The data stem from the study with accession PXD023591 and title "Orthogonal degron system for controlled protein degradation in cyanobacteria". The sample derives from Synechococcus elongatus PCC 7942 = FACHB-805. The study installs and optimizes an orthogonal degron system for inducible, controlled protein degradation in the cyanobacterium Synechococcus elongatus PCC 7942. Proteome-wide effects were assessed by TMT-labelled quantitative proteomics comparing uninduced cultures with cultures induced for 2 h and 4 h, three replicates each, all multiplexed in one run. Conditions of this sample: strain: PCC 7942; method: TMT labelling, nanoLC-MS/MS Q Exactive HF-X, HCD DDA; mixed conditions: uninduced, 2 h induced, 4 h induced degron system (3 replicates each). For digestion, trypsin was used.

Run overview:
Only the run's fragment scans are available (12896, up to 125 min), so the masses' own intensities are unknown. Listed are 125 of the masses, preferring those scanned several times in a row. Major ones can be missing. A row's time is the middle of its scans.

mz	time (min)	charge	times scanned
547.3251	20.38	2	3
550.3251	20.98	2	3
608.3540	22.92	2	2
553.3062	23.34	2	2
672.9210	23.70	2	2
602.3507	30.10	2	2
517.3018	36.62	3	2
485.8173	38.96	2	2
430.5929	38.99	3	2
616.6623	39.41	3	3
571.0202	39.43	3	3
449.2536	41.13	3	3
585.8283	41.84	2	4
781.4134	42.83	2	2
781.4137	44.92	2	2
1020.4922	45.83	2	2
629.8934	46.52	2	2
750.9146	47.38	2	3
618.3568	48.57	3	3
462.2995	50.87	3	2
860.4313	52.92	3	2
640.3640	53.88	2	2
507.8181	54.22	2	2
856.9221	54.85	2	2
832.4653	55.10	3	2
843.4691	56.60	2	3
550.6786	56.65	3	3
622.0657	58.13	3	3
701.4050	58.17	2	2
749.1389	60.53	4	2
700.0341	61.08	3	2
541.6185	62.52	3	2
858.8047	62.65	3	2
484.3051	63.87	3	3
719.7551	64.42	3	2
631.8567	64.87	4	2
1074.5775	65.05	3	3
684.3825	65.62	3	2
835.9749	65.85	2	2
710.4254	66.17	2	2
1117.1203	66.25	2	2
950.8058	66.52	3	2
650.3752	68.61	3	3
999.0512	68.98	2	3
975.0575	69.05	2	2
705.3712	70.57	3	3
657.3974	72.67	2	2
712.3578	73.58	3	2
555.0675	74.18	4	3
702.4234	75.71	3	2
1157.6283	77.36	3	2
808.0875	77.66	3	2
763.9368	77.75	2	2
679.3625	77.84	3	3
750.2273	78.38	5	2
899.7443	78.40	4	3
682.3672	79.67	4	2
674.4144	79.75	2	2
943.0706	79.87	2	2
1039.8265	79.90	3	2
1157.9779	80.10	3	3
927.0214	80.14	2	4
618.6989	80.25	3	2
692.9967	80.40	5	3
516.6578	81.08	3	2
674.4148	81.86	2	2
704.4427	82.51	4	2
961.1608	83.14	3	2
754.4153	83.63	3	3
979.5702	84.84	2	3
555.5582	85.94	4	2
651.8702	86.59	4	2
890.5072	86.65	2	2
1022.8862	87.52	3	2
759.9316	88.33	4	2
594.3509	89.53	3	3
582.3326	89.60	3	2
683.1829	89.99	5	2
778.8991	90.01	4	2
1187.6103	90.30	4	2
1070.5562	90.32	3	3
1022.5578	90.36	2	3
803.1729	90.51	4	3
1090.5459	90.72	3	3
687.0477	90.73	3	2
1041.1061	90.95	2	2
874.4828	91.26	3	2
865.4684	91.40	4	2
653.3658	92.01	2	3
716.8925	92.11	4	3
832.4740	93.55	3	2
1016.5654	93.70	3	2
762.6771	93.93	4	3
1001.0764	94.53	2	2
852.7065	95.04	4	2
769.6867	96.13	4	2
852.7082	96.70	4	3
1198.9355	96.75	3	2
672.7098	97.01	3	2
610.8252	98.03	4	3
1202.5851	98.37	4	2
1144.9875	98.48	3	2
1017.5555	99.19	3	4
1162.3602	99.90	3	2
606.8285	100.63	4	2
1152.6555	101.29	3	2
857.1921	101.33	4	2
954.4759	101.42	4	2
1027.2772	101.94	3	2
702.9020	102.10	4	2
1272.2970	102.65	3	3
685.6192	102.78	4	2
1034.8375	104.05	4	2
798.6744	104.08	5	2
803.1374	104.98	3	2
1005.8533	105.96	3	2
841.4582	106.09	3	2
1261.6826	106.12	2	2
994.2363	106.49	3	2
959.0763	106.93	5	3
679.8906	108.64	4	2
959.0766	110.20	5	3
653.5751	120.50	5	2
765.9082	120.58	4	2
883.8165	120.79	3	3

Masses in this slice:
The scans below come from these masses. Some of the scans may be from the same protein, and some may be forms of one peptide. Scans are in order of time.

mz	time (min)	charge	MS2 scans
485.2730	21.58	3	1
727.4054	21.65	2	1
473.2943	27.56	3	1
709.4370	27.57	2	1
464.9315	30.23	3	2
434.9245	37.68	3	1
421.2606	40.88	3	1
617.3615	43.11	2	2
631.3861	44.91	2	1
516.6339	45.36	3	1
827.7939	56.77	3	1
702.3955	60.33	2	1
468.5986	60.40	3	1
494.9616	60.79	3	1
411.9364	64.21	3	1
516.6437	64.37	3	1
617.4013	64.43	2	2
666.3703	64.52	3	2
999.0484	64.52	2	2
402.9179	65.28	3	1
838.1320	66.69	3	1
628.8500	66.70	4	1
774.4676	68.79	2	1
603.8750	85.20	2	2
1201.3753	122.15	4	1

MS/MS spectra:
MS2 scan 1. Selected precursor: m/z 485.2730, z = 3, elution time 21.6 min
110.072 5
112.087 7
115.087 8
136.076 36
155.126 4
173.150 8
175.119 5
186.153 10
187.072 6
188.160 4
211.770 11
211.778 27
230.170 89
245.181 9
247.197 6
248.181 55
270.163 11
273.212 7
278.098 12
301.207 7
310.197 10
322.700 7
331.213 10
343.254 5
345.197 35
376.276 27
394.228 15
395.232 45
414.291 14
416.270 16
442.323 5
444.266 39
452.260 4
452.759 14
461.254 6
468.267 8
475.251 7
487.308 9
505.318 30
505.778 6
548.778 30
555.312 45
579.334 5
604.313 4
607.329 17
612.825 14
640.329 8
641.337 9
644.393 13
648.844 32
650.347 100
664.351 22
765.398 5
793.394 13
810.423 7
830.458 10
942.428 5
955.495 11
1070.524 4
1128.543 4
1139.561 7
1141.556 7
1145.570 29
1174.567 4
Annotated peaks: 376.276 -> y1+, 505.318 -> y2+, 331.213 -> y3++, 505.778 -> y6++, 555.312 -> y7++, 345.197 -> b1+, 444.266 -> b2+, 607.329 -> b3+, 664.351 -> b4+, 793.394 -> b5+, 475.251 -> b6++, 487.308 -> y2-H2O+, 644.393 -> y3-NH3+, 322.700 -> y3-NH3++, 830.458 -> y5-NH3+, 416.270 -> a2+, 579.334 -> a3+, 765.398 -> a5+, 112.087 -> imm. R-NH3, 136.076 -> imm. Y, 230.170 -> whole tag
Best candidate: [+229.1629]-DVYGEREK[+229.1629] [very strong, 99%]

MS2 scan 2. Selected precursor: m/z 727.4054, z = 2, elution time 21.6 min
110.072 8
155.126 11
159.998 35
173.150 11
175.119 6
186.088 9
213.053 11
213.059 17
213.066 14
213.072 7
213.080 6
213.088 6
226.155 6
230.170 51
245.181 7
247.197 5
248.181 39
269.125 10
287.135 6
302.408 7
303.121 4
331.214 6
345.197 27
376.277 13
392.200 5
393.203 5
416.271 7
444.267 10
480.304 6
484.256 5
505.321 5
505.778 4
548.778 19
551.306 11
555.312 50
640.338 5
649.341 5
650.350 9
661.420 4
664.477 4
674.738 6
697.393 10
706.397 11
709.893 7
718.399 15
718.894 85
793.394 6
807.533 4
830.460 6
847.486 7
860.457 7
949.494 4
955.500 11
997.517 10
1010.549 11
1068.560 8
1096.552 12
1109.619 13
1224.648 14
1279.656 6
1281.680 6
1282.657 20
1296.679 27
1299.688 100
The same neutral mass as scan 1, in a different charge state and at about the same time. Shared peaks include scan 1's b1+, b2+, b5+, y1+, y2+, y6++ and y7++.
Annotated peaks: 376.277 -> y1+, 505.321 -> y2+, 661.420 -> y3+, 847.486 -> y5+, 1010.549 -> y6+, 505.778 -> y6++, 1109.619 -> y7+, 555.312 -> y7++, 345.197 -> b1+, 444.267 -> b2+, 793.394 -> b5+, 949.494 -> b6+, 830.460 -> y5-NH3+, 416.271 -> a2+, 718.399 -> precursor-H2O++, 718.894 -> precursor-NH3++, 230.170 -> whole tag
Best candidate: [+229.1629]-DVYGEREK[+229.1629] [very strong, 99%]

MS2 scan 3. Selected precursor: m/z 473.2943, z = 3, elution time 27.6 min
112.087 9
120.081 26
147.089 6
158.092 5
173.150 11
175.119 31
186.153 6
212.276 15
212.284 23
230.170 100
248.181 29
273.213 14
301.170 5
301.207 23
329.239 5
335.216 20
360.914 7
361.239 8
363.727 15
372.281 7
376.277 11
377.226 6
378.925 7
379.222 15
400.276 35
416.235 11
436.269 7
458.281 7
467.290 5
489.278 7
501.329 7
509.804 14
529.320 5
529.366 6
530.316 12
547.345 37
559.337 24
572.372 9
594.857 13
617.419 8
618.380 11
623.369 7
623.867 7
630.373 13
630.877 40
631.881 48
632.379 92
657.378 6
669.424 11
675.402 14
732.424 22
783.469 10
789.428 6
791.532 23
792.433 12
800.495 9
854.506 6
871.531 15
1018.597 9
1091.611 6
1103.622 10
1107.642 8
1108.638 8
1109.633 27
Annotated peaks: 175.119 -> y1+, 800.495 -> y6+, 871.531 -> y7+, 436.269 -> y7++, 1018.597 -> y8+, 509.804 -> y8++, 559.337 -> y9++, 301.207 -> b1+, 400.276 -> b2+, 547.345 -> b3+, 618.380 -> b4+, 675.402 -> b5+, 732.424 -> b6+, 158.092 -> y1-NH3+, 572.372 -> y3-NH3+, 669.424 -> y4-NH3+, 335.216 -> y4-NH3++, 363.727 -> y5-NH3++, 783.469 -> y6-NH3+, 854.506 -> y7-NH3+, 273.213 -> a1+, 372.281 -> a2+, 467.290 -> precursor-H2O+++, 112.087 -> imm. R-NH3, 120.081 -> imm. F, 230.170 -> whole tag
Best candidate: [+229.1629]-AVFAGGPGK[+229.1629]R [very strong, 99%]

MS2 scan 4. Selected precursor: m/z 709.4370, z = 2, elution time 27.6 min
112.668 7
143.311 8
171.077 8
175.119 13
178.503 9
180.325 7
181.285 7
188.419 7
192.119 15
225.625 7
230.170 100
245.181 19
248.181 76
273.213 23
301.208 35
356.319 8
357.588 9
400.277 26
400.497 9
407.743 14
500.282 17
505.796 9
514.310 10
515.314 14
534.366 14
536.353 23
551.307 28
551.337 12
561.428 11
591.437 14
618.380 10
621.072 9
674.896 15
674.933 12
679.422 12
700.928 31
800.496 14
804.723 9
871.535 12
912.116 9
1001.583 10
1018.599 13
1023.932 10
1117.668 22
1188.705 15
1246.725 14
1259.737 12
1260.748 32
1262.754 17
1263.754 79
The same neutral mass as scan 3, at another charge and at about the same time. The peaks in common include that scan's b1+, b2+, b4+, y1+, y6+, y7+ and y8+.
Annotated peaks: 175.119 -> y1+, 800.496 -> y6+, 871.535 -> y7+, 1018.599 -> y8+, 1117.668 -> y9+, 301.208 -> b1+, 400.277 -> b2+, 618.380 -> b4+, 1001.583 -> y8-NH3+, 273.213 -> a1+, 700.928 -> precursor-NH3++, 230.170 -> whole tag
Best candidate: [+229.1629]-AVFAGGPGK[+229.1629]R [very strong, 99%]

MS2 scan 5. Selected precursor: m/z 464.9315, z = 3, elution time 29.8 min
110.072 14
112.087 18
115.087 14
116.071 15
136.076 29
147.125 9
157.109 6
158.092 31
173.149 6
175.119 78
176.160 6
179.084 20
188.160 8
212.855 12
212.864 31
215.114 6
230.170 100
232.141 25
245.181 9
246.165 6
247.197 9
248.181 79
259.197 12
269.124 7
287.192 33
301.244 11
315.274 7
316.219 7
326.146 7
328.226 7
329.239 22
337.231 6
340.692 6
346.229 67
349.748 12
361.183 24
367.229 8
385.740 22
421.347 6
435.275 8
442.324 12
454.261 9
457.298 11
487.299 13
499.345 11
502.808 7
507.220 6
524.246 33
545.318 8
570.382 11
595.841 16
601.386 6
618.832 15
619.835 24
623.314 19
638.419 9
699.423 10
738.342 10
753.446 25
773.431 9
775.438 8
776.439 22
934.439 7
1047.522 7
Annotated peaks: 175.119 -> y1+, 361.183 -> y3+, 524.246 -> y4+, 623.314 -> y5+, 738.342 -> y6+, 329.239 -> b1+, 442.324 -> b2+, 499.345 -> b3+, 328.226 -> b4++, 385.740 -> b5++, 435.275 -> b6++, 545.318 -> b8++, 157.109 -> y1-H2O+, 158.092 -> y1-NH3+, 507.220 -> y4-NH3+, 934.439 -> y8-NH3+, 1047.522 -> y9-NH3+, 638.419 -> b4-NH3+, 753.446 -> b5-NH3+, 301.244 -> a1+, 112.087 -> imm. R-NH3, 136.076 -> imm. Y, 230.170 -> whole tag
Best candidate: [+229.1629]-VLGRDVYGER [very strong, 99%]

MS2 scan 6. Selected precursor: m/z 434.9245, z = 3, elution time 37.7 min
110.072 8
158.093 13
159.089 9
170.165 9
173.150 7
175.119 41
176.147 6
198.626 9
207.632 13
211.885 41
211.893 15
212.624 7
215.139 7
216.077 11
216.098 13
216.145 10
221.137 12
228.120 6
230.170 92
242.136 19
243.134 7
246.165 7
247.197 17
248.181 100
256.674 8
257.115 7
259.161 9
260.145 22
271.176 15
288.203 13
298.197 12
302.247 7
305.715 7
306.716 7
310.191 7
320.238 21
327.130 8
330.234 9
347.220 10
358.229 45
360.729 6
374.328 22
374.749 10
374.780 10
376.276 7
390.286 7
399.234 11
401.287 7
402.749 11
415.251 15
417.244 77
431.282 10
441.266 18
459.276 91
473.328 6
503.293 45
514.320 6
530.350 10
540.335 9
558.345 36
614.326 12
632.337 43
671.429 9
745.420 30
Annotated peaks: 175.119 -> y1+, 288.203 -> y2+, 503.293 -> y4+, 632.337 -> y5+, 745.420 -> y6+, 358.229 -> b1+, 459.276 -> b2+, 558.345 -> b3+, 671.429 -> b4+, 158.093 -> y1-NH3+, 271.176 -> y2-NH3+, 399.234 -> y3-NH3+, 614.326 -> y5-H2O+, 441.266 -> b2-H2O+, 540.335 -> b3-H2O+, 330.234 -> a1+, 431.282 -> a2+, 530.350 -> a3+, 230.170 -> whole tag
Best candidate: [+229.1629]-QTVLESQLR [very strong, 99%]

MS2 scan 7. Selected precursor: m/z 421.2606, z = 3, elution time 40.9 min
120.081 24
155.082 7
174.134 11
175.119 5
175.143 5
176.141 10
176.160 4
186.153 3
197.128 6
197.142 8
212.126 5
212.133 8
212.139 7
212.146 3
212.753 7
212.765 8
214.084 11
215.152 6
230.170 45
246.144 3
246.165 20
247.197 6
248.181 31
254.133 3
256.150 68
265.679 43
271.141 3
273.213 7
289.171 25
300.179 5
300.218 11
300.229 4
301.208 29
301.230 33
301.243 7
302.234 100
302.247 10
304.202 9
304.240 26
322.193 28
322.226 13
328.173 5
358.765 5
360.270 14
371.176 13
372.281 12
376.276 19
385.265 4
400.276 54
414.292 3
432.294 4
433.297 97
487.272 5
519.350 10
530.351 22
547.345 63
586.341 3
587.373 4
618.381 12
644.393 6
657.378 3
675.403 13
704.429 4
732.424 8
Against scan 4, the neutral mass is about 156.10 Da lighter. The peaks in common include scan 4's b1+, b2+ and b4+. Shifted by that mass: that scan's y6+ to 644.393 (y5+ here).
Annotated peaks: 376.276 -> y1+, 433.297 -> y2+, 530.351 -> y3+, 265.679 -> y3++, 587.373 -> y4+, 644.393 -> y5+, 301.208 -> b1+, 400.276 -> b2+, 547.345 -> b3+, 618.381 -> b4+, 675.403 -> b5+, 732.424 -> b6+, 273.213 -> a1+, 372.281 -> a2+, 519.350 -> a3+, 704.429 -> a6+, 155.082 -> internal GP, 120.081 -> imm. F, 230.170 -> whole tag
Best candidate: [+229.1629]-AVFAGGPGK[+229.1629] [very strong, 99%]

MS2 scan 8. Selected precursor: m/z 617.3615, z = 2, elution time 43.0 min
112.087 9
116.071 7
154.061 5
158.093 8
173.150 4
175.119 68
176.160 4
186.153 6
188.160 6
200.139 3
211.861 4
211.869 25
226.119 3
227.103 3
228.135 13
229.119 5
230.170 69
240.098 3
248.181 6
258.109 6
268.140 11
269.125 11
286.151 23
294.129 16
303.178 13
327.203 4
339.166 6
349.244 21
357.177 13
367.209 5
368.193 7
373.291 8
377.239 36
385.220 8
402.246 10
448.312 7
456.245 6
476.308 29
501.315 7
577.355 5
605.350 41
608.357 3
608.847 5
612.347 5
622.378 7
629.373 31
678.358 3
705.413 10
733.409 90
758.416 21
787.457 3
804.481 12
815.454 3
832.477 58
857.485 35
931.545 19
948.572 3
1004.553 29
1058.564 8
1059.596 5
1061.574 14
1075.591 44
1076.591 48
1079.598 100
Annotated peaks: 175.119 -> y1+, 303.178 -> y2+, 402.246 -> y3+, 501.315 -> y4+, 629.373 -> y5+, 758.416 -> y6+, 857.485 -> y7+, 377.239 -> b1+, 476.308 -> b2+, 605.350 -> b3+, 733.409 -> b4+, 832.477 -> b5+, 931.545 -> b6+, 1059.596 -> b7+, 158.093 -> y1-NH3+, 286.151 -> y2-NH3+, 385.220 -> y3-NH3+, 612.347 -> y5-NH3+, 815.454 -> b5-NH3+, 349.244 -> a1+, 448.312 -> a2+, 577.355 -> a3+, 705.413 -> a4+, 804.481 -> a5+, 608.357 -> precursor-H2O++, 608.847 -> precursor-NH3++, 200.139 -> internal QV-CO, 228.135 -> internal QV, 229.119 -> internal VE, 240.098 -> internal EQ-H2O, 258.109 -> internal EQ, 327.203 -> internal QVV, 339.166 -> internal VEQ-H2O, 357.177 -> internal VEQ, 456.245 -> internal VEQV, 112.087 -> imm. R-NH3, 230.170 -> whole tag
Best candidate: [+229.1629]-FVEQVVQR [very strong, 99%]

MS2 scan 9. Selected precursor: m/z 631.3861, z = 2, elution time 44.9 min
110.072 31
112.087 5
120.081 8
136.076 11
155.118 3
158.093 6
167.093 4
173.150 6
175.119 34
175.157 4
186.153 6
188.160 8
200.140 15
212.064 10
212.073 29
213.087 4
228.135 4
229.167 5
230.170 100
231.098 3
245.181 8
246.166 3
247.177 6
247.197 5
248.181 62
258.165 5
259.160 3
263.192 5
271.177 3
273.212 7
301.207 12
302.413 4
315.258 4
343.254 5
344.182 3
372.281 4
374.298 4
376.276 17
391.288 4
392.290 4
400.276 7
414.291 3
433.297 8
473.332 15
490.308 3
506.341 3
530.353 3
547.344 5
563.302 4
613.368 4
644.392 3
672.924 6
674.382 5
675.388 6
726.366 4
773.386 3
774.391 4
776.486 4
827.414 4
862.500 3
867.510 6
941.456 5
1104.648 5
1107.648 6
The same neutral mass as scan 7, at another charge, but 4 min later. Recurring here: that scan's b1+, b2+, b3+, y1+, y2+, y3+ and y5+.
Annotated peaks: 376.276 -> y1+, 433.297 -> y2+, 530.353 -> y3+, 644.392 -> y5+, 862.500 -> y7+, 301.207 -> b1+, 400.276 -> b2+, 547.344 -> b3+, 273.212 -> a1+, 372.281 -> a2+, 120.081 -> imm. F, 230.170 -> whole tag
Best candidate: [+229.1629]-AVFAGGPGK[+229.1629] [strong, 90%]

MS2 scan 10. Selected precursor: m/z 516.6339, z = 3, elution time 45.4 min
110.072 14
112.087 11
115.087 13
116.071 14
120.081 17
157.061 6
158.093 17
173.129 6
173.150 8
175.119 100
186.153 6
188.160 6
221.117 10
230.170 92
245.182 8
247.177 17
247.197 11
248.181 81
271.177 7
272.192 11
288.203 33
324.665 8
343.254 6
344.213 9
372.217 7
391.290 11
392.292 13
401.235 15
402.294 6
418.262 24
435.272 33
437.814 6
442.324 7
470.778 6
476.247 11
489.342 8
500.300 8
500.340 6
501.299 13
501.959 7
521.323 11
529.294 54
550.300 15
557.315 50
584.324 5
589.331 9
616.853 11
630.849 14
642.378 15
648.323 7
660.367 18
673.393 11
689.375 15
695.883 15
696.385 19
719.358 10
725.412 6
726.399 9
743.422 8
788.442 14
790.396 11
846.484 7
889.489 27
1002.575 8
Annotated peaks: 175.119 -> y1+, 288.203 -> y2+, 435.272 -> y3+, 550.300 -> y4+, 344.213 -> b1+, 401.235 -> b2+, 529.294 -> b3+, 642.378 -> b4+, 743.422 -> b5+, 557.315 -> b8++, 630.849 -> b9++, 158.093 -> y1-NH3+, 271.177 -> y2-NH3+, 689.375 -> y5-NH3+, 788.442 -> y6-NH3+, 889.489 -> y7-NH3+, 1002.575 -> y8-NH3+, 725.412 -> b5-H2O+, 726.399 -> b5-NH3+, 501.299 -> a3+, 112.087 -> imm. R-NH3, 120.081 -> imm. F, 230.170 -> whole tag
Best candidate: [+229.1629]-NGQITVRDFIR [very strong, 99%]

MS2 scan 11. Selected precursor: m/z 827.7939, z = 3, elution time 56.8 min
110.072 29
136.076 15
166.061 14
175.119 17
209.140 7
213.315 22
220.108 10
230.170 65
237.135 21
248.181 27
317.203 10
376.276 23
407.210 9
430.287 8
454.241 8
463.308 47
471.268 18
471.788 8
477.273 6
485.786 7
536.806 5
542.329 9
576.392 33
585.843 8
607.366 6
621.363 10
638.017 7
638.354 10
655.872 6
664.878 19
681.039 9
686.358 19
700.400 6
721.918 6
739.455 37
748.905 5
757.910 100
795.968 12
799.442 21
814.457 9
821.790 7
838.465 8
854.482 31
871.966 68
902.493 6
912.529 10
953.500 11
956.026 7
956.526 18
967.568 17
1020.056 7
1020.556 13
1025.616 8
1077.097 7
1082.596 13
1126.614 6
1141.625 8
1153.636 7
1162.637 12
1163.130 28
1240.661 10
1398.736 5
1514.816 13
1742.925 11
Annotated peaks: 376.276 -> y1+, 463.308 -> y2+, 576.392 -> y3+, 739.455 -> y4+, 854.482 -> y5+, 967.568 -> y6+, 1082.596 -> y7+, 1153.636 -> y8+, 1240.661 -> y9+, 1398.736 -> y11+, 317.203 -> b1+, 430.287 -> b2+, 485.786 -> b8++, 542.329 -> b9++, 585.843 -> b10++, 621.363 -> b11++, 664.878 -> b12++, 700.400 -> b13++, 1514.816 -> b14+, 757.910 -> b14++, 814.457 -> b15++, 1742.925 -> b16+, 871.966 -> b16++, 953.500 -> b17++, 477.273 -> b8-NH3++, 655.872 -> b12-H2O++, 748.905 -> b14-H2O++, 821.790 -> precursor-H2O+++, 136.076 -> imm. Y, 230.170 -> whole tag
Best candidate: [+229.1629]-SIGARGQALSASADIDYLSK[+229.1629] [very strong, 99%]

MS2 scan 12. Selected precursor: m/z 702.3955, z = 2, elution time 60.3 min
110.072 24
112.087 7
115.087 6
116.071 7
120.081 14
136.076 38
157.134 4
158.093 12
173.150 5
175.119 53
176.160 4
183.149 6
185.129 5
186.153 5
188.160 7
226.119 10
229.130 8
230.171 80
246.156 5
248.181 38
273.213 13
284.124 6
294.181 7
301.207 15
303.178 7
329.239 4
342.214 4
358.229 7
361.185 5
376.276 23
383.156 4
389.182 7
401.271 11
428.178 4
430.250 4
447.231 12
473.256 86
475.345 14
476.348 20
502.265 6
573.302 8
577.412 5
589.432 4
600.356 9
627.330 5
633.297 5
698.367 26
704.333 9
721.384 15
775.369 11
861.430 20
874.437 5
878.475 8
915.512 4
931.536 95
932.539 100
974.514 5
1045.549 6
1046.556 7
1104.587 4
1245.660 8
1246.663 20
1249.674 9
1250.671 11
Annotated peaks: 175.119 -> y1+, 246.156 -> y2+, 931.536 -> y9+, 1046.556 -> y10+, 301.207 -> b1+, 358.229 -> b2+, 473.256 -> b3+, 627.330 -> b5+, 698.367 -> b6+, 861.430 -> b7+, 974.514 -> b8+, 1045.549 -> b9+, 158.093 -> y1-NH3+, 229.130 -> y2-NH3+, 342.214 -> y3-NH3+, 273.213 -> a1+, 157.134 -> internal LA-CO, 185.129 -> internal LA, 226.119 -> internal PGA, 389.182 -> internal PGAY, 502.265 -> internal PGAYL, 573.302 -> internal PGAYLA, 112.087 -> imm. R-NH3, 136.076 -> imm. Y, 230.171 -> whole tag, 932.539 -> y9+ M+1
Best candidate: [+229.1629]-AGDPGAYLALAR [very strong, 99%]

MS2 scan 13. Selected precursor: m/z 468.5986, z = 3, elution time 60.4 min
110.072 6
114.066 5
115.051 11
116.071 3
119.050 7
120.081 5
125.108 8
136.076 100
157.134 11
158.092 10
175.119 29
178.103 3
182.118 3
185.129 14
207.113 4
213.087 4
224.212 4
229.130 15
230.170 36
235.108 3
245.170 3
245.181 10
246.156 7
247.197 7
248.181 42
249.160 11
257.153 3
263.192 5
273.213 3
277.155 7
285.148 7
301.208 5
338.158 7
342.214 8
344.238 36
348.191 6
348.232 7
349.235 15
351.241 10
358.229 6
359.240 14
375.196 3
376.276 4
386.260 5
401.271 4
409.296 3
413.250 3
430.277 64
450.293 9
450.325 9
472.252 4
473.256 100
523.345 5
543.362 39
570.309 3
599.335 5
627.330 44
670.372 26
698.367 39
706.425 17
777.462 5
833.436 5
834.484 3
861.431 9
The same neutral mass as scan 12, in a different charge state and at about the same time. The peaks in common include scan 12's b1+, b2+, b3+, b5+, b6+, b7+, y1+ and y2+.
Annotated peaks: 175.119 -> y1+, 246.156 -> y2+, 359.240 -> y3+, 430.277 -> y4+, 543.362 -> y5+, 706.425 -> y6+, 777.462 -> y7+, 834.484 -> y8+, 301.208 -> b1+, 358.229 -> b2+, 473.256 -> b3+, 570.309 -> b4+, 627.330 -> b5+, 698.367 -> b6+, 861.431 -> b7+, 158.092 -> y1-NH3+, 229.130 -> y2-NH3+, 342.214 -> y3-NH3+, 413.250 -> y4-NH3+, 273.213 -> a1+, 599.335 -> a5+, 670.372 -> a6+, 833.436 -> a7+, 157.134 -> internal LA-CO, 185.129 -> internal LA, 207.113 -> internal AY-CO, 213.087 -> internal DP, 235.108 -> internal AY, 249.160 -> internal YL-CO, 277.155 -> internal YL, 348.191 -> internal AYL, 136.076 -> imm. Y, 230.170 -> whole tag
Best candidate: [+229.1629]-AGDPGAYLALAR [very strong, 99%]

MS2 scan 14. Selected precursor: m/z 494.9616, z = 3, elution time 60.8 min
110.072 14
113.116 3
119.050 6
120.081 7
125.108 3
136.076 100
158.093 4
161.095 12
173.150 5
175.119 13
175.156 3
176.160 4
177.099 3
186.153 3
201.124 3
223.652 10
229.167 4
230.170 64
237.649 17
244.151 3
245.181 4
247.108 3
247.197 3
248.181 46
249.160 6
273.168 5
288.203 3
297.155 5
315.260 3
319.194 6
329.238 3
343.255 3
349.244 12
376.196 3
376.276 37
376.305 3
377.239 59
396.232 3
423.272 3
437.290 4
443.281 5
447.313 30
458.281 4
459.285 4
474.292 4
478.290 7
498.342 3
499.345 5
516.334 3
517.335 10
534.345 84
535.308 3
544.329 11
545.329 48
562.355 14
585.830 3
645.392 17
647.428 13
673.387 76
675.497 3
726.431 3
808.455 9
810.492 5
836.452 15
Annotated peaks: 376.276 -> y1+, 447.313 -> y2+, 534.345 -> y3+, 647.428 -> y4+, 810.492 -> y5+, 377.239 -> b1+, 474.292 -> b2+, 545.329 -> b3+, 673.387 -> b4+, 836.452 -> b5+, 516.334 -> y3-H2O+, 349.244 -> a1+, 517.335 -> a3+, 645.392 -> a4+, 808.455 -> a5+, 201.124 -> internal LS, 297.155 -> internal PAQ, 120.081 -> imm. F, 136.076 -> imm. Y, 230.170 -> whole tag
Best candidate: [+229.1629]-FPAQYLSAK[+229.1629] [very strong, 99%]

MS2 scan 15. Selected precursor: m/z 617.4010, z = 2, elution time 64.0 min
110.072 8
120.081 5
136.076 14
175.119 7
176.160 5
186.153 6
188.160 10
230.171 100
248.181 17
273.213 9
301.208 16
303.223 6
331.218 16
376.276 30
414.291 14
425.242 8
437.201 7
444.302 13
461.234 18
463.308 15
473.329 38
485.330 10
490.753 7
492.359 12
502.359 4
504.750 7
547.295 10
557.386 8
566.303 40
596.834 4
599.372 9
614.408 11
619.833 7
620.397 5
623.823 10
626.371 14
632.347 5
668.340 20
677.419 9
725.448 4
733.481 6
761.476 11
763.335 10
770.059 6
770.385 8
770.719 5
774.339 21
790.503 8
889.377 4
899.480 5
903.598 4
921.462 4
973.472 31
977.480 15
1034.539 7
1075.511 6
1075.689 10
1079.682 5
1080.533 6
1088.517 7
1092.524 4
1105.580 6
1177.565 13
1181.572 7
Annotated peaks: 376.276 -> y1+, 473.329 -> y2+, 620.397 -> y3+, 677.419 -> y4+, 790.503 -> y5+, 331.218 -> b1+, 444.302 -> b2+, 557.386 -> b3+, 614.408 -> b4+, 761.476 -> b5+, 303.223 -> a1+, 733.481 -> a5+, 120.081 -> imm. F, 230.171 -> whole tag
Best candidate: [+229.1629]-TILGFPK[+229.1629] [very strong, 99%]

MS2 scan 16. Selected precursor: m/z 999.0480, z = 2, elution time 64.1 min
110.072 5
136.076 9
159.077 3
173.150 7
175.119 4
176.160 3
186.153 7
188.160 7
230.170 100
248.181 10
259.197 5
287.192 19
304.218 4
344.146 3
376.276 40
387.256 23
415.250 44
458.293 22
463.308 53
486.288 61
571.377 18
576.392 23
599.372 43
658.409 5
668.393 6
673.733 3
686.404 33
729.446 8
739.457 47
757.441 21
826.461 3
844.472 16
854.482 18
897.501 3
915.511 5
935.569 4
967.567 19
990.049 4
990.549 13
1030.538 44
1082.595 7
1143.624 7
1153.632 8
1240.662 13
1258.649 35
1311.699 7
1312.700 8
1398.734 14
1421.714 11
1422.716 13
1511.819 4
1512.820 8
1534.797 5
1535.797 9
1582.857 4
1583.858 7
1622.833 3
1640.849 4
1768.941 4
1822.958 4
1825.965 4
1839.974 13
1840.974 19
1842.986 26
Relative to scan 11, the neutral mass is about 484.28 Da lighter. Recurring here: that scan's y3+, y4+, y5+, y6+, y7+, y8+, y9+ and y11+. Shifted by that mass: scan 11's b14+ to 1030.538 (b9+ here), b16+ to 1258.649 (b11+ here).
Annotated peaks: 376.276 -> y1+, 463.308 -> y2+, 576.392 -> y3+, 739.457 -> y4+, 854.482 -> y5+, 967.567 -> y6+, 1082.595 -> y7+, 1153.632 -> y8+, 1240.662 -> y9+, 1311.699 -> y10+, 1398.734 -> y11+, 1511.819 -> y12+, 1582.857 -> y13+, 287.192 -> b1+, 415.250 -> b2+, 486.288 -> b3+, 599.372 -> b4+, 686.404 -> b5+, 757.441 -> b6+, 844.472 -> b7+, 915.511 -> b8+, 1030.538 -> b9+, 1143.624 -> b10+, 1258.649 -> b11+, 1421.714 -> b12+, 1534.797 -> b13+, 668.393 -> b5-H2O+, 826.461 -> b7-H2O+, 897.501 -> b8-H2O+, 259.197 -> a1+, 387.256 -> a2+, 458.293 -> a3+, 571.377 -> a4+, 658.409 -> a5+, 729.446 -> a6+, 990.049 -> precursor-H2O++, 159.077 -> internal SA, 344.146 -> internal DID, 136.076 -> imm. Y, 230.170 -> whole tag, 1312.700 -> y10+ M+1, 1422.716 -> b12+ M+1, 1535.797 -> b13+ M+1, 1583.858 -> y13+ M+1
Best candidate: [+229.1629]-GQALSASADIDYLSK[+229.1629] [very strong, 99%]

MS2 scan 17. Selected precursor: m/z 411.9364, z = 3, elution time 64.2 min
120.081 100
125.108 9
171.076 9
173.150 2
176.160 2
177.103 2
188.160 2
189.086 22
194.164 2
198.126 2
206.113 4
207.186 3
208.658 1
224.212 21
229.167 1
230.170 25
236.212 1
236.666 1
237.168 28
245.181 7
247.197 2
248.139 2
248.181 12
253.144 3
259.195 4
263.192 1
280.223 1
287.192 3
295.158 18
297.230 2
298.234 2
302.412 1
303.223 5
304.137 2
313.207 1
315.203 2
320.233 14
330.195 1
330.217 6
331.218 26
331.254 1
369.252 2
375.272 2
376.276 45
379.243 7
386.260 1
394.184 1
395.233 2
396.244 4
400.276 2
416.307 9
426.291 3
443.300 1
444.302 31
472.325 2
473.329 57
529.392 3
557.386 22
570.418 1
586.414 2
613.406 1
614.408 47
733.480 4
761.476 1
Same neutral mass as scan 15, at another charge and at about the same time. Recurring here: scan 15's b1+, b2+, b3+, b4+, b5+, y1+ and y2+.
Annotated peaks: 376.276 -> y1+, 473.329 -> y2+, 237.168 -> y2++, 331.218 -> b1+, 444.302 -> b2+, 557.386 -> b3+, 614.408 -> b4+, 761.476 -> b5+, 426.291 -> b2-H2O+, 303.223 -> a1+, 416.307 -> a2+, 529.392 -> a3+, 586.414 -> a4+, 733.480 -> a5+, 120.081 -> imm. F, 230.170 -> whole tag
Best candidate: [+229.1629]-TILGFPK[+229.1629] [very strong, 99%]

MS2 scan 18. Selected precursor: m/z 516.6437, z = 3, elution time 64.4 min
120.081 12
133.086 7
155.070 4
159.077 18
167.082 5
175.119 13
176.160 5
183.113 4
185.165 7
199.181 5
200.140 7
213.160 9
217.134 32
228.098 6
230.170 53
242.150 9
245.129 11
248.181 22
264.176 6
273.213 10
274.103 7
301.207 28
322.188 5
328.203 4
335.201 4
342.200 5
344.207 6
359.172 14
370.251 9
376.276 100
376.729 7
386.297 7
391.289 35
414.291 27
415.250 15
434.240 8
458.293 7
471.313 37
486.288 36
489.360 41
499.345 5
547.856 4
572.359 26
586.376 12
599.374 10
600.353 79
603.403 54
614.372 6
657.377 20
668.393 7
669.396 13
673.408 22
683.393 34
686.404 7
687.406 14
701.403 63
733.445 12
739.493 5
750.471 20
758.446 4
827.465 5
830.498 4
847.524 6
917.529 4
Annotated peaks: 376.276 -> y1+, 489.360 -> y2+, 603.403 -> y3+, 750.471 -> y4+, 847.524 -> y5+, 301.207 -> b1+, 414.291 -> b2+, 471.313 -> b3+, 600.353 -> b4+, 701.403 -> b5+, 586.376 -> y3-NH3+, 733.445 -> y4-NH3+, 830.498 -> y5-NH3+, 683.393 -> b5-H2O+, 273.213 -> a1+, 386.297 -> a2+, 572.359 -> a4+, 673.408 -> a5+, 217.134 -> internal PF-CO, 245.129 -> internal PF, 359.172 -> internal PFN, 120.081 -> imm. F, 230.170 -> whole tag
Best candidate: [+229.1629]-ALGETPFNIK[+229.1629] [very strong, 99%]

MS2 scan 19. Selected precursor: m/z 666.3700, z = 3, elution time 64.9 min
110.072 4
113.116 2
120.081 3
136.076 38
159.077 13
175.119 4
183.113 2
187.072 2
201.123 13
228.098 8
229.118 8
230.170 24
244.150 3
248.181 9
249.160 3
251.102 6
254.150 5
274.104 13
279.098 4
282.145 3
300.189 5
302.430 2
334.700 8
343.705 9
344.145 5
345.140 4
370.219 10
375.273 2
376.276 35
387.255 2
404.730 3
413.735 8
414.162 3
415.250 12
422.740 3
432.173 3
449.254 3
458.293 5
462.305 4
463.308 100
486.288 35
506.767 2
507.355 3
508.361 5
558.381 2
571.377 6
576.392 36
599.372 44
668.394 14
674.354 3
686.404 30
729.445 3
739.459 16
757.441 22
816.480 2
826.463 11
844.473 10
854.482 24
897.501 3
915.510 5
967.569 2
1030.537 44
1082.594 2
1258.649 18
Same neutral mass as scan 16, at another charge. Recurring here: that scan's b11+, y1+, y2+, y3+, y4+, y5+, y6+ and y7+.
Annotated peaks: 376.276 -> y1+, 463.308 -> y2+, 576.392 -> y3+, 739.459 -> y4+, 854.482 -> y5+, 967.569 -> y6+, 1082.594 -> y7+, 415.250 -> b2+, 486.288 -> b3+, 599.372 -> b4+, 686.404 -> b5+, 757.441 -> b6+, 844.473 -> b7+, 915.510 -> b8+, 1030.537 -> b9+, 1258.649 -> b11+, 558.381 -> y3-H2O+, 668.394 -> b5-H2O+, 826.463 -> b7-H2O+, 897.501 -> b8-H2O+, 387.255 -> a2+, 458.293 -> a3+, 571.377 -> a4+, 729.445 -> a6+, 816.480 -> a7+, 159.077 -> internal SA, 183.113 -> internal LS-H2O, 187.072 -> internal AD, 201.123 -> internal LS, 229.118 -> internal DI, 251.102 -> internal DY-CO, 274.104 -> internal SAD, 279.098 -> internal DY, 344.145 -> internal DID, 345.140 -> internal ASAD, 136.076 -> imm. Y, 230.170 -> whole tag
Best candidate: [+229.1629]-GQALSASADIDYLSK[+229.1629] [very strong, 99%]

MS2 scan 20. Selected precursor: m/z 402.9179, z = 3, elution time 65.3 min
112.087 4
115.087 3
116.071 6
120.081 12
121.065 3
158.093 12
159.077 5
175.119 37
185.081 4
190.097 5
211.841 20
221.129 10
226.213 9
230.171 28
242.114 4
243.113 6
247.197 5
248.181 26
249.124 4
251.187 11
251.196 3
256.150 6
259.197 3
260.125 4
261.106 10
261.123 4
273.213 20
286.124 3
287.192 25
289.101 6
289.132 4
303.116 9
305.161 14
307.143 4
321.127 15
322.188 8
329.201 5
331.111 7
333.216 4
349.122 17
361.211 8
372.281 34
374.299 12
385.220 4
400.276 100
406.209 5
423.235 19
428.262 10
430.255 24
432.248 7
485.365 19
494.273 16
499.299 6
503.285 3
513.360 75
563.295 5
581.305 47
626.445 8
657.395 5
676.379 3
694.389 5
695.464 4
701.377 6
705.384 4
Annotated peaks: 175.119 -> y1+, 322.188 -> y2+, 423.235 -> y3+, 494.273 -> y4+, 581.305 -> y5+, 694.389 -> y6+, 287.192 -> b1+, 400.276 -> b2+, 513.360 -> b3+, 626.445 -> b4+, 158.093 -> y1-NH3+, 305.161 -> y2-NH3+, 406.209 -> y3-NH3+, 563.295 -> y5-H2O+, 676.379 -> y6-H2O+, 695.464 -> b5-H2O+, 259.197 -> a1+, 372.281 -> a2+, 485.365 -> a3+, 159.077 -> internal SA, 221.129 -> internal TF-CO, 242.114 -> internal SAT-H2O, 249.124 -> internal TF, 260.125 -> internal SAT, 112.087 -> imm. R-NH3, 120.081 -> imm. F, 230.171 -> whole tag
Best candidate: [+229.1629]-GLLLSATFR [very strong, 99%]

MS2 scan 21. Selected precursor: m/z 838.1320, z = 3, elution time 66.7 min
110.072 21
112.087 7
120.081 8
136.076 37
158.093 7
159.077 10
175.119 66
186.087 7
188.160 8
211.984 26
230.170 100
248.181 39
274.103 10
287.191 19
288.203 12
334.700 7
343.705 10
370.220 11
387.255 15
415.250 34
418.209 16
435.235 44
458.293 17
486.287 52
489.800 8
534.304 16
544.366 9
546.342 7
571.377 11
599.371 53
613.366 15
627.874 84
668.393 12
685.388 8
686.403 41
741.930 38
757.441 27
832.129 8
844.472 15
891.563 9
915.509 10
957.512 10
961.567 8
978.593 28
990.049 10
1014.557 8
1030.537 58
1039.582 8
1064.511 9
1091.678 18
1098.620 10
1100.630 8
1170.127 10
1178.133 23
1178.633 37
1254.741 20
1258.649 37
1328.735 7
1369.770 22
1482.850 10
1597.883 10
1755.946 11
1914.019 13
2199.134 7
Relative to scan 19, the neutral mass is about 515.29 Da heavier. Shared peaks include scan 19's b3+, b4+, b5+, b6+, b7+, b8+, b9+ and b11+. Shifted by that mass: that scan's y1+ to 891.563 (y5+ here), y2+ to 978.593 (y6+ here), y3+ to 1091.678 (y7+ here), y4+ to 1254.741 (y8+ here), y5+ to 1369.770 (y9+ here).
Annotated peaks: 175.119 -> y1+, 435.235 -> y3+, 534.304 -> y4+, 891.563 -> y5+, 978.593 -> y6+, 489.800 -> y6++, 1091.678 -> y7+, 546.342 -> y7++, 1254.741 -> y8+, 627.874 -> y8++, 1369.770 -> y9+, 685.388 -> y9++, 1482.850 -> y10+, 741.930 -> y10++, 1597.883 -> y11+, 1755.946 -> y13+, 1914.019 -> y15+, 957.512 -> y15++, 287.191 -> b1+, 415.250 -> b2+, 486.287 -> b3+, 599.371 -> b4+, 686.403 -> b5+, 757.441 -> b6+, 844.472 -> b7+, 915.509 -> b8+, 1030.537 -> b9+, 1258.649 -> b11+, 990.049 -> b15++, 1039.582 -> b16++, 158.093 -> y1-NH3+, 418.209 -> y3-NH3+, 961.567 -> y6-NH3+, 668.393 -> b5-H2O+, 387.255 -> a2+, 458.293 -> a3+, 571.377 -> a4+, 832.129 -> precursor-H2O+++, 159.077 -> internal SA, 274.103 -> internal SAD, 544.366 -> internal SK[+229.1629]V, 112.087 -> imm. R-NH3, 136.076 -> imm. Y, 230.170 -> whole tag
Best candidate: [+229.1629]-GQALSASADIDYLSK[+229.1629]VPYR [very strong, 99%]

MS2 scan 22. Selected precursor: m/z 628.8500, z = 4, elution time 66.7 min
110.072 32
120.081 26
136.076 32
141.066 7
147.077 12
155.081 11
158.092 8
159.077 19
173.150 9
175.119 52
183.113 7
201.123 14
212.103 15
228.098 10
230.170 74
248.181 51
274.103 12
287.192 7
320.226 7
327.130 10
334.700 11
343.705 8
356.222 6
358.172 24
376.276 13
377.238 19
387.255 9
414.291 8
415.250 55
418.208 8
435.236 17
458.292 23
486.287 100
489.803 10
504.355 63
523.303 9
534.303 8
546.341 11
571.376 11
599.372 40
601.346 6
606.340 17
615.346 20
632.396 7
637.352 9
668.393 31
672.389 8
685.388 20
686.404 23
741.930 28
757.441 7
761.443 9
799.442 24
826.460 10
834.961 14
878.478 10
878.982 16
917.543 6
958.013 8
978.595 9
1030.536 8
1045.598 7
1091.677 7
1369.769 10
Same neutral mass as scan 21, in a different charge state and at about the same time. Shared peaks include scan 21's y4+, y6+, y6++, y7+, y7++, y9+, y9++ and y10++.
Annotated peaks: 175.119 -> y1+, 435.236 -> y3+, 534.303 -> y4+, 978.595 -> y6+, 489.803 -> y6++, 1091.677 -> y7+, 546.341 -> y7++, 1369.769 -> y9+, 685.388 -> y9++, 741.930 -> y10++, 799.442 -> y11++, 834.961 -> y12++, 878.478 -> y13++, 287.192 -> b1+, 415.250 -> b2+, 486.287 -> b3+, 599.372 -> b4+, 686.404 -> b5+, 757.441 -> b6+, 1030.536 -> b9+, 158.092 -> y1-NH3+, 418.208 -> y3-NH3+, 668.393 -> b5-H2O+, 826.460 -> b7-H2O+, 387.255 -> a2+, 458.292 -> a3+, 571.376 -> a4+, 141.066 -> internal SA-H2O, 159.077 -> internal SA, 183.113 -> internal LS-H2O, 201.123 -> internal LS, 274.103 -> internal SAD, 136.076 -> imm. Y, 230.170 -> whole tag, 878.982 -> y13++ M+1
Best candidate: [+229.1629]-GQALSASADIDYLSK[+229.1629]VPYR [very strong, 99%]

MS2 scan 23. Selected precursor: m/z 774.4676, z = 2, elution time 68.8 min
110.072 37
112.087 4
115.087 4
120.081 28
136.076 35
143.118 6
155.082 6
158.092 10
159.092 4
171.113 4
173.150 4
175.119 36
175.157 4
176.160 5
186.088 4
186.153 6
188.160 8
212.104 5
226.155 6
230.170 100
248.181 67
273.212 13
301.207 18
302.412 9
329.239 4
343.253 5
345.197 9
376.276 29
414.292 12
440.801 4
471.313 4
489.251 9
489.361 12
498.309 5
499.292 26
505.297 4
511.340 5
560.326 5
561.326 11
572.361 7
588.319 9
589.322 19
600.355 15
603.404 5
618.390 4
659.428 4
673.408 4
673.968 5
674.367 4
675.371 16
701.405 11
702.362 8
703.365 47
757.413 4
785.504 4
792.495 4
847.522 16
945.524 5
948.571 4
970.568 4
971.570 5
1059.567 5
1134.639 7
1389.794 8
Same neutral mass as scan 18, in a different charge state, but 4 min later. Shared peaks include that scan's b2+, b3+, b4+, b5+, y1+, y2+, y3+ and y5+.
Annotated peaks: 376.276 -> y1+, 489.361 -> y2+, 603.404 -> y3+, 847.522 -> y5+, 948.571 -> y6+, 1134.639 -> y8+, 301.207 -> b1+, 414.292 -> b2+, 471.313 -> b3+, 600.355 -> b4+, 701.405 -> b5+, 945.524 -> b7+, 1059.567 -> b8+, 273.212 -> a1+, 572.361 -> a4+, 673.408 -> a5+, 120.081 -> imm. F, 230.170 -> whole tag
Best candidate: [+229.1629]-ALGETPFNIK[+229.1629] [very strong, 99%]

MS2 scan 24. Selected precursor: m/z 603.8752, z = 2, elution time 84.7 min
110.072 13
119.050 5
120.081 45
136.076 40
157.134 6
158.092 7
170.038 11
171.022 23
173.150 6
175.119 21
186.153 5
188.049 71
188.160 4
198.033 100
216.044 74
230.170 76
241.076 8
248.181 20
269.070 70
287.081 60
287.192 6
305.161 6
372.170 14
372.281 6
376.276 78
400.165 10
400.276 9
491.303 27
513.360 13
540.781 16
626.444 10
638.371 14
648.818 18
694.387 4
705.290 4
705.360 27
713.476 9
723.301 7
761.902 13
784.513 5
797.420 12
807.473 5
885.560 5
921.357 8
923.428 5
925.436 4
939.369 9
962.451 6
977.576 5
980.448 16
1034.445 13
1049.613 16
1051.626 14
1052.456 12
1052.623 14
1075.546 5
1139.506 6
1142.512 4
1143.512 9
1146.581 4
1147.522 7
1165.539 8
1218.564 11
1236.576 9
Same neutral mass as scan 20, at another charge, but 19 min later. The peaks in common include scan 20's b1+, b2+, b3+, b4+, y1+ and y6+.
Annotated peaks: 175.119 -> y1+, 694.387 -> y6+, 807.473 -> y7+, 287.192 -> b1+, 400.276 -> b2+, 513.360 -> b3+, 626.444 -> b4+, 713.476 -> b5+, 784.513 -> b6+, 885.560 -> b7+, 158.092 -> y1-NH3+, 305.161 -> y2-NH3+, 372.281 -> a2+, 120.081 -> imm. F, 230.170 -> whole tag
Best candidate: [+229.1629]-GLLLSATFR [strong, 90%]

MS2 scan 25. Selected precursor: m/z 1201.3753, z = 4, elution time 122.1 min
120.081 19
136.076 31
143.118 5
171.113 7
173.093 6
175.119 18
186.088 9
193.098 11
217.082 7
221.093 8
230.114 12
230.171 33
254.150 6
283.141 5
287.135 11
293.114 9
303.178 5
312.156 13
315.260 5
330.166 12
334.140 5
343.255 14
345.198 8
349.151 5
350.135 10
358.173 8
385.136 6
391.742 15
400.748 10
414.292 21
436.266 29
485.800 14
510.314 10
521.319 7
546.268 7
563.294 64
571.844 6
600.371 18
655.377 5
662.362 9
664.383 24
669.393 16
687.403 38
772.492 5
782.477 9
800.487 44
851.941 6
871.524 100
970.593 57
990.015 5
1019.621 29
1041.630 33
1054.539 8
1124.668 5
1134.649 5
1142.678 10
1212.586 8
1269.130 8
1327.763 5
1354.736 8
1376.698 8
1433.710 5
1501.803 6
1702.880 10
Annotated peaks: 175.119 -> y1+, 303.178 -> y2+, 563.294 -> y4+, 662.362 -> y5+, 1019.621 -> y6+, 510.314 -> y6++, 1134.649 -> y7+, 1354.736 -> y9+, 1501.803 -> y10+, 1702.880 -> y12+, 851.941 -> y12++, 990.015 -> y14++, 1054.539 -> y15++, 1212.586 -> y18++, 1269.130 -> y19++, 1433.710 -> y22++, 343.255 -> b1+, 414.292 -> b2+, 600.371 -> b3+, 687.403 -> b4+, 800.487 -> b5+, 871.524 -> b6+, 970.593 -> b7+, 1041.630 -> b8+, 1142.678 -> b9+, 1327.763 -> b11+, 546.268 -> y4-NH3+, 669.393 -> b4-H2O+, 782.477 -> b5-H2O+, 1124.668 -> b9-H2O+, 315.260 -> a1+, 772.492 -> a5+, 143.118 -> internal AV-CO, 171.113 -> internal AV, 173.093 -> internal AT, 186.088 -> internal QG, 193.098 -> internal GY-CO, 217.082 -> internal DT, 221.093 -> internal GY, 230.114 -> internal TQ, 287.135 -> internal TQG, 293.114 -> internal YE, 312.156 -> internal IDT-H2O, 330.166 -> internal IDT, 334.140 -> internal EGF, 349.151 -> internal QGY, 350.135 -> internal GYE, 358.173 -> internal ATQG, 120.081 -> imm. F, 136.076 -> imm. Y, 230.171 -> whole tag
Best candidate: [+229.1629]-IAWSLAVATQGYEGFIDTLLNSDEYLSNFGYDK[+229.1629]VPYQR [strong, 90%]

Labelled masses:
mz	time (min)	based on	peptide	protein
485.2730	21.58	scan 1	[+229.1629]-DVYGEREK[+229.1629]	Phycobilisome rod-core linker polypeptide (Q31LK9)
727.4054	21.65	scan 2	[+229.1629]-DVYGEREK[+229.1629]	Phycobilisome rod-core linker polypeptide (Q31LK9)
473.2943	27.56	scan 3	[+229.1629]-AVFAGGPGK[+229.1629]R	Phycobilisome rod-core linker polypeptide (Q31LK9)
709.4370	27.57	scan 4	[+229.1629]-AVFAGGPGK[+229.1629]R	Phycobilisome rod-core linker polypeptide (Q31LK9)
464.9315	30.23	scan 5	[+229.1629]-VLGRDVYGER	Phycobilisome rod-core linker polypeptide (Q31LK9)
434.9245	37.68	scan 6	[+229.1629]-QTVLESQLR	Phycobilisome rod-core linker polypeptide (Q31LK9)
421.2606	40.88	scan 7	[+229.1629]-AVFAGGPGK[+229.1629]	Phycobilisome rod-core linker polypeptide (Q31LK9)
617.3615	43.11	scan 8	[+229.1629]-FVEQVVQR	Phycobilisome rod-core linker polypeptide (Q31LK9)
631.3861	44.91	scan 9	[+229.1629]-AVFAGGPGK[+229.1629]	Phycobilisome rod-core linker polypeptide (Q31LK9)
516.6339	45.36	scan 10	[+229.1629]-NGQITVRDFIR	Phycobilisome rod-core linker polypeptide (Q31LK9)
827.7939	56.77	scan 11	[+229.1629]-SIGARGQALSASADIDYLSK[+229.1629]	Phycobilisome rod-core linker polypeptide (Q31LK9)
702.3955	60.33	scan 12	[+229.1629]-AGDPGAYLALAR	Phycobilisome rod-core linker polypeptide (Q31LK9)
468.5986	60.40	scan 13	[+229.1629]-AGDPGAYLALAR	Phycobilisome rod-core linker polypeptide (Q31LK9)
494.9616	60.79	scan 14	[+229.1629]-FPAQYLSAK[+229.1629]	Phycobilisome rod-core linker polypeptide (Q31LK9)
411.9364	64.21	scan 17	[+229.1629]-TILGFPK[+229.1629]	Phycobilisome rod-core linker polypeptide (Q31LK9)
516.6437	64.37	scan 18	[+229.1629]-ALGETPFNIK[+229.1629]	Phycobilisome rod-core linker polypeptide (Q31LK9)
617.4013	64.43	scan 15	[+229.1629]-TILGFPK[+229.1629]	Phycobilisome rod-core linker polypeptide (Q31LK9)
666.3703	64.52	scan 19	[+229.1629]-GQALSASADIDYLSK[+229.1629]	Phycobilisome rod-core linker polypeptide (Q31LK9)
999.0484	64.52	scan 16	[+229.1629]-GQALSASADIDYLSK[+229.1629]	Phycobilisome rod-core linker polypeptide (Q31LK9)
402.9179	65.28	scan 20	[+229.1629]-GLLLSATFR	Phycobilisome rod-core linker polypeptide (Q31LK9)
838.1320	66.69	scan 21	[+229.1629]-GQALSASADIDYLSK[+229.1629]VPYR	Phycobilisome rod-core linker polypeptide (Q31LK9)
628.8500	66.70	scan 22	[+229.1629]-GQALSASADIDYLSK[+229.1629]VPYR	Phycobilisome rod-core linker polypeptide (Q31LK9)
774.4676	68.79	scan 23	[+229.1629]-ALGETPFNIK[+229.1629]	Phycobilisome rod-core linker polypeptide (Q31LK9)
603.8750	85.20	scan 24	[+229.1629]-GLLLSATFR	Phycobilisome rod-core linker polypeptide (Q31LK9)
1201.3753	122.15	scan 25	[+229.1629]-IAWSLAVATQGYEGFIDTLLNSDEYLSNFGYDK[+229.1629]VPYQR	Phycobilisome rod-core linker polypeptide (Q31LK9)

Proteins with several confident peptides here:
- Scans 1, 2, 3, 4, 5, 6, 7, 8, 9, 10, 11, 12, 13, 14, 15, 16, 17, 18, 19, 20, 21, 22, 23, 24 and 25: 16 peptides of Phycobilisome rod-core linker polypeptide (Synpcc7942_2030, Q31LK9). These scans cover residues 63-91, 103-160, 168-177 and 187-248 of its 250 residues.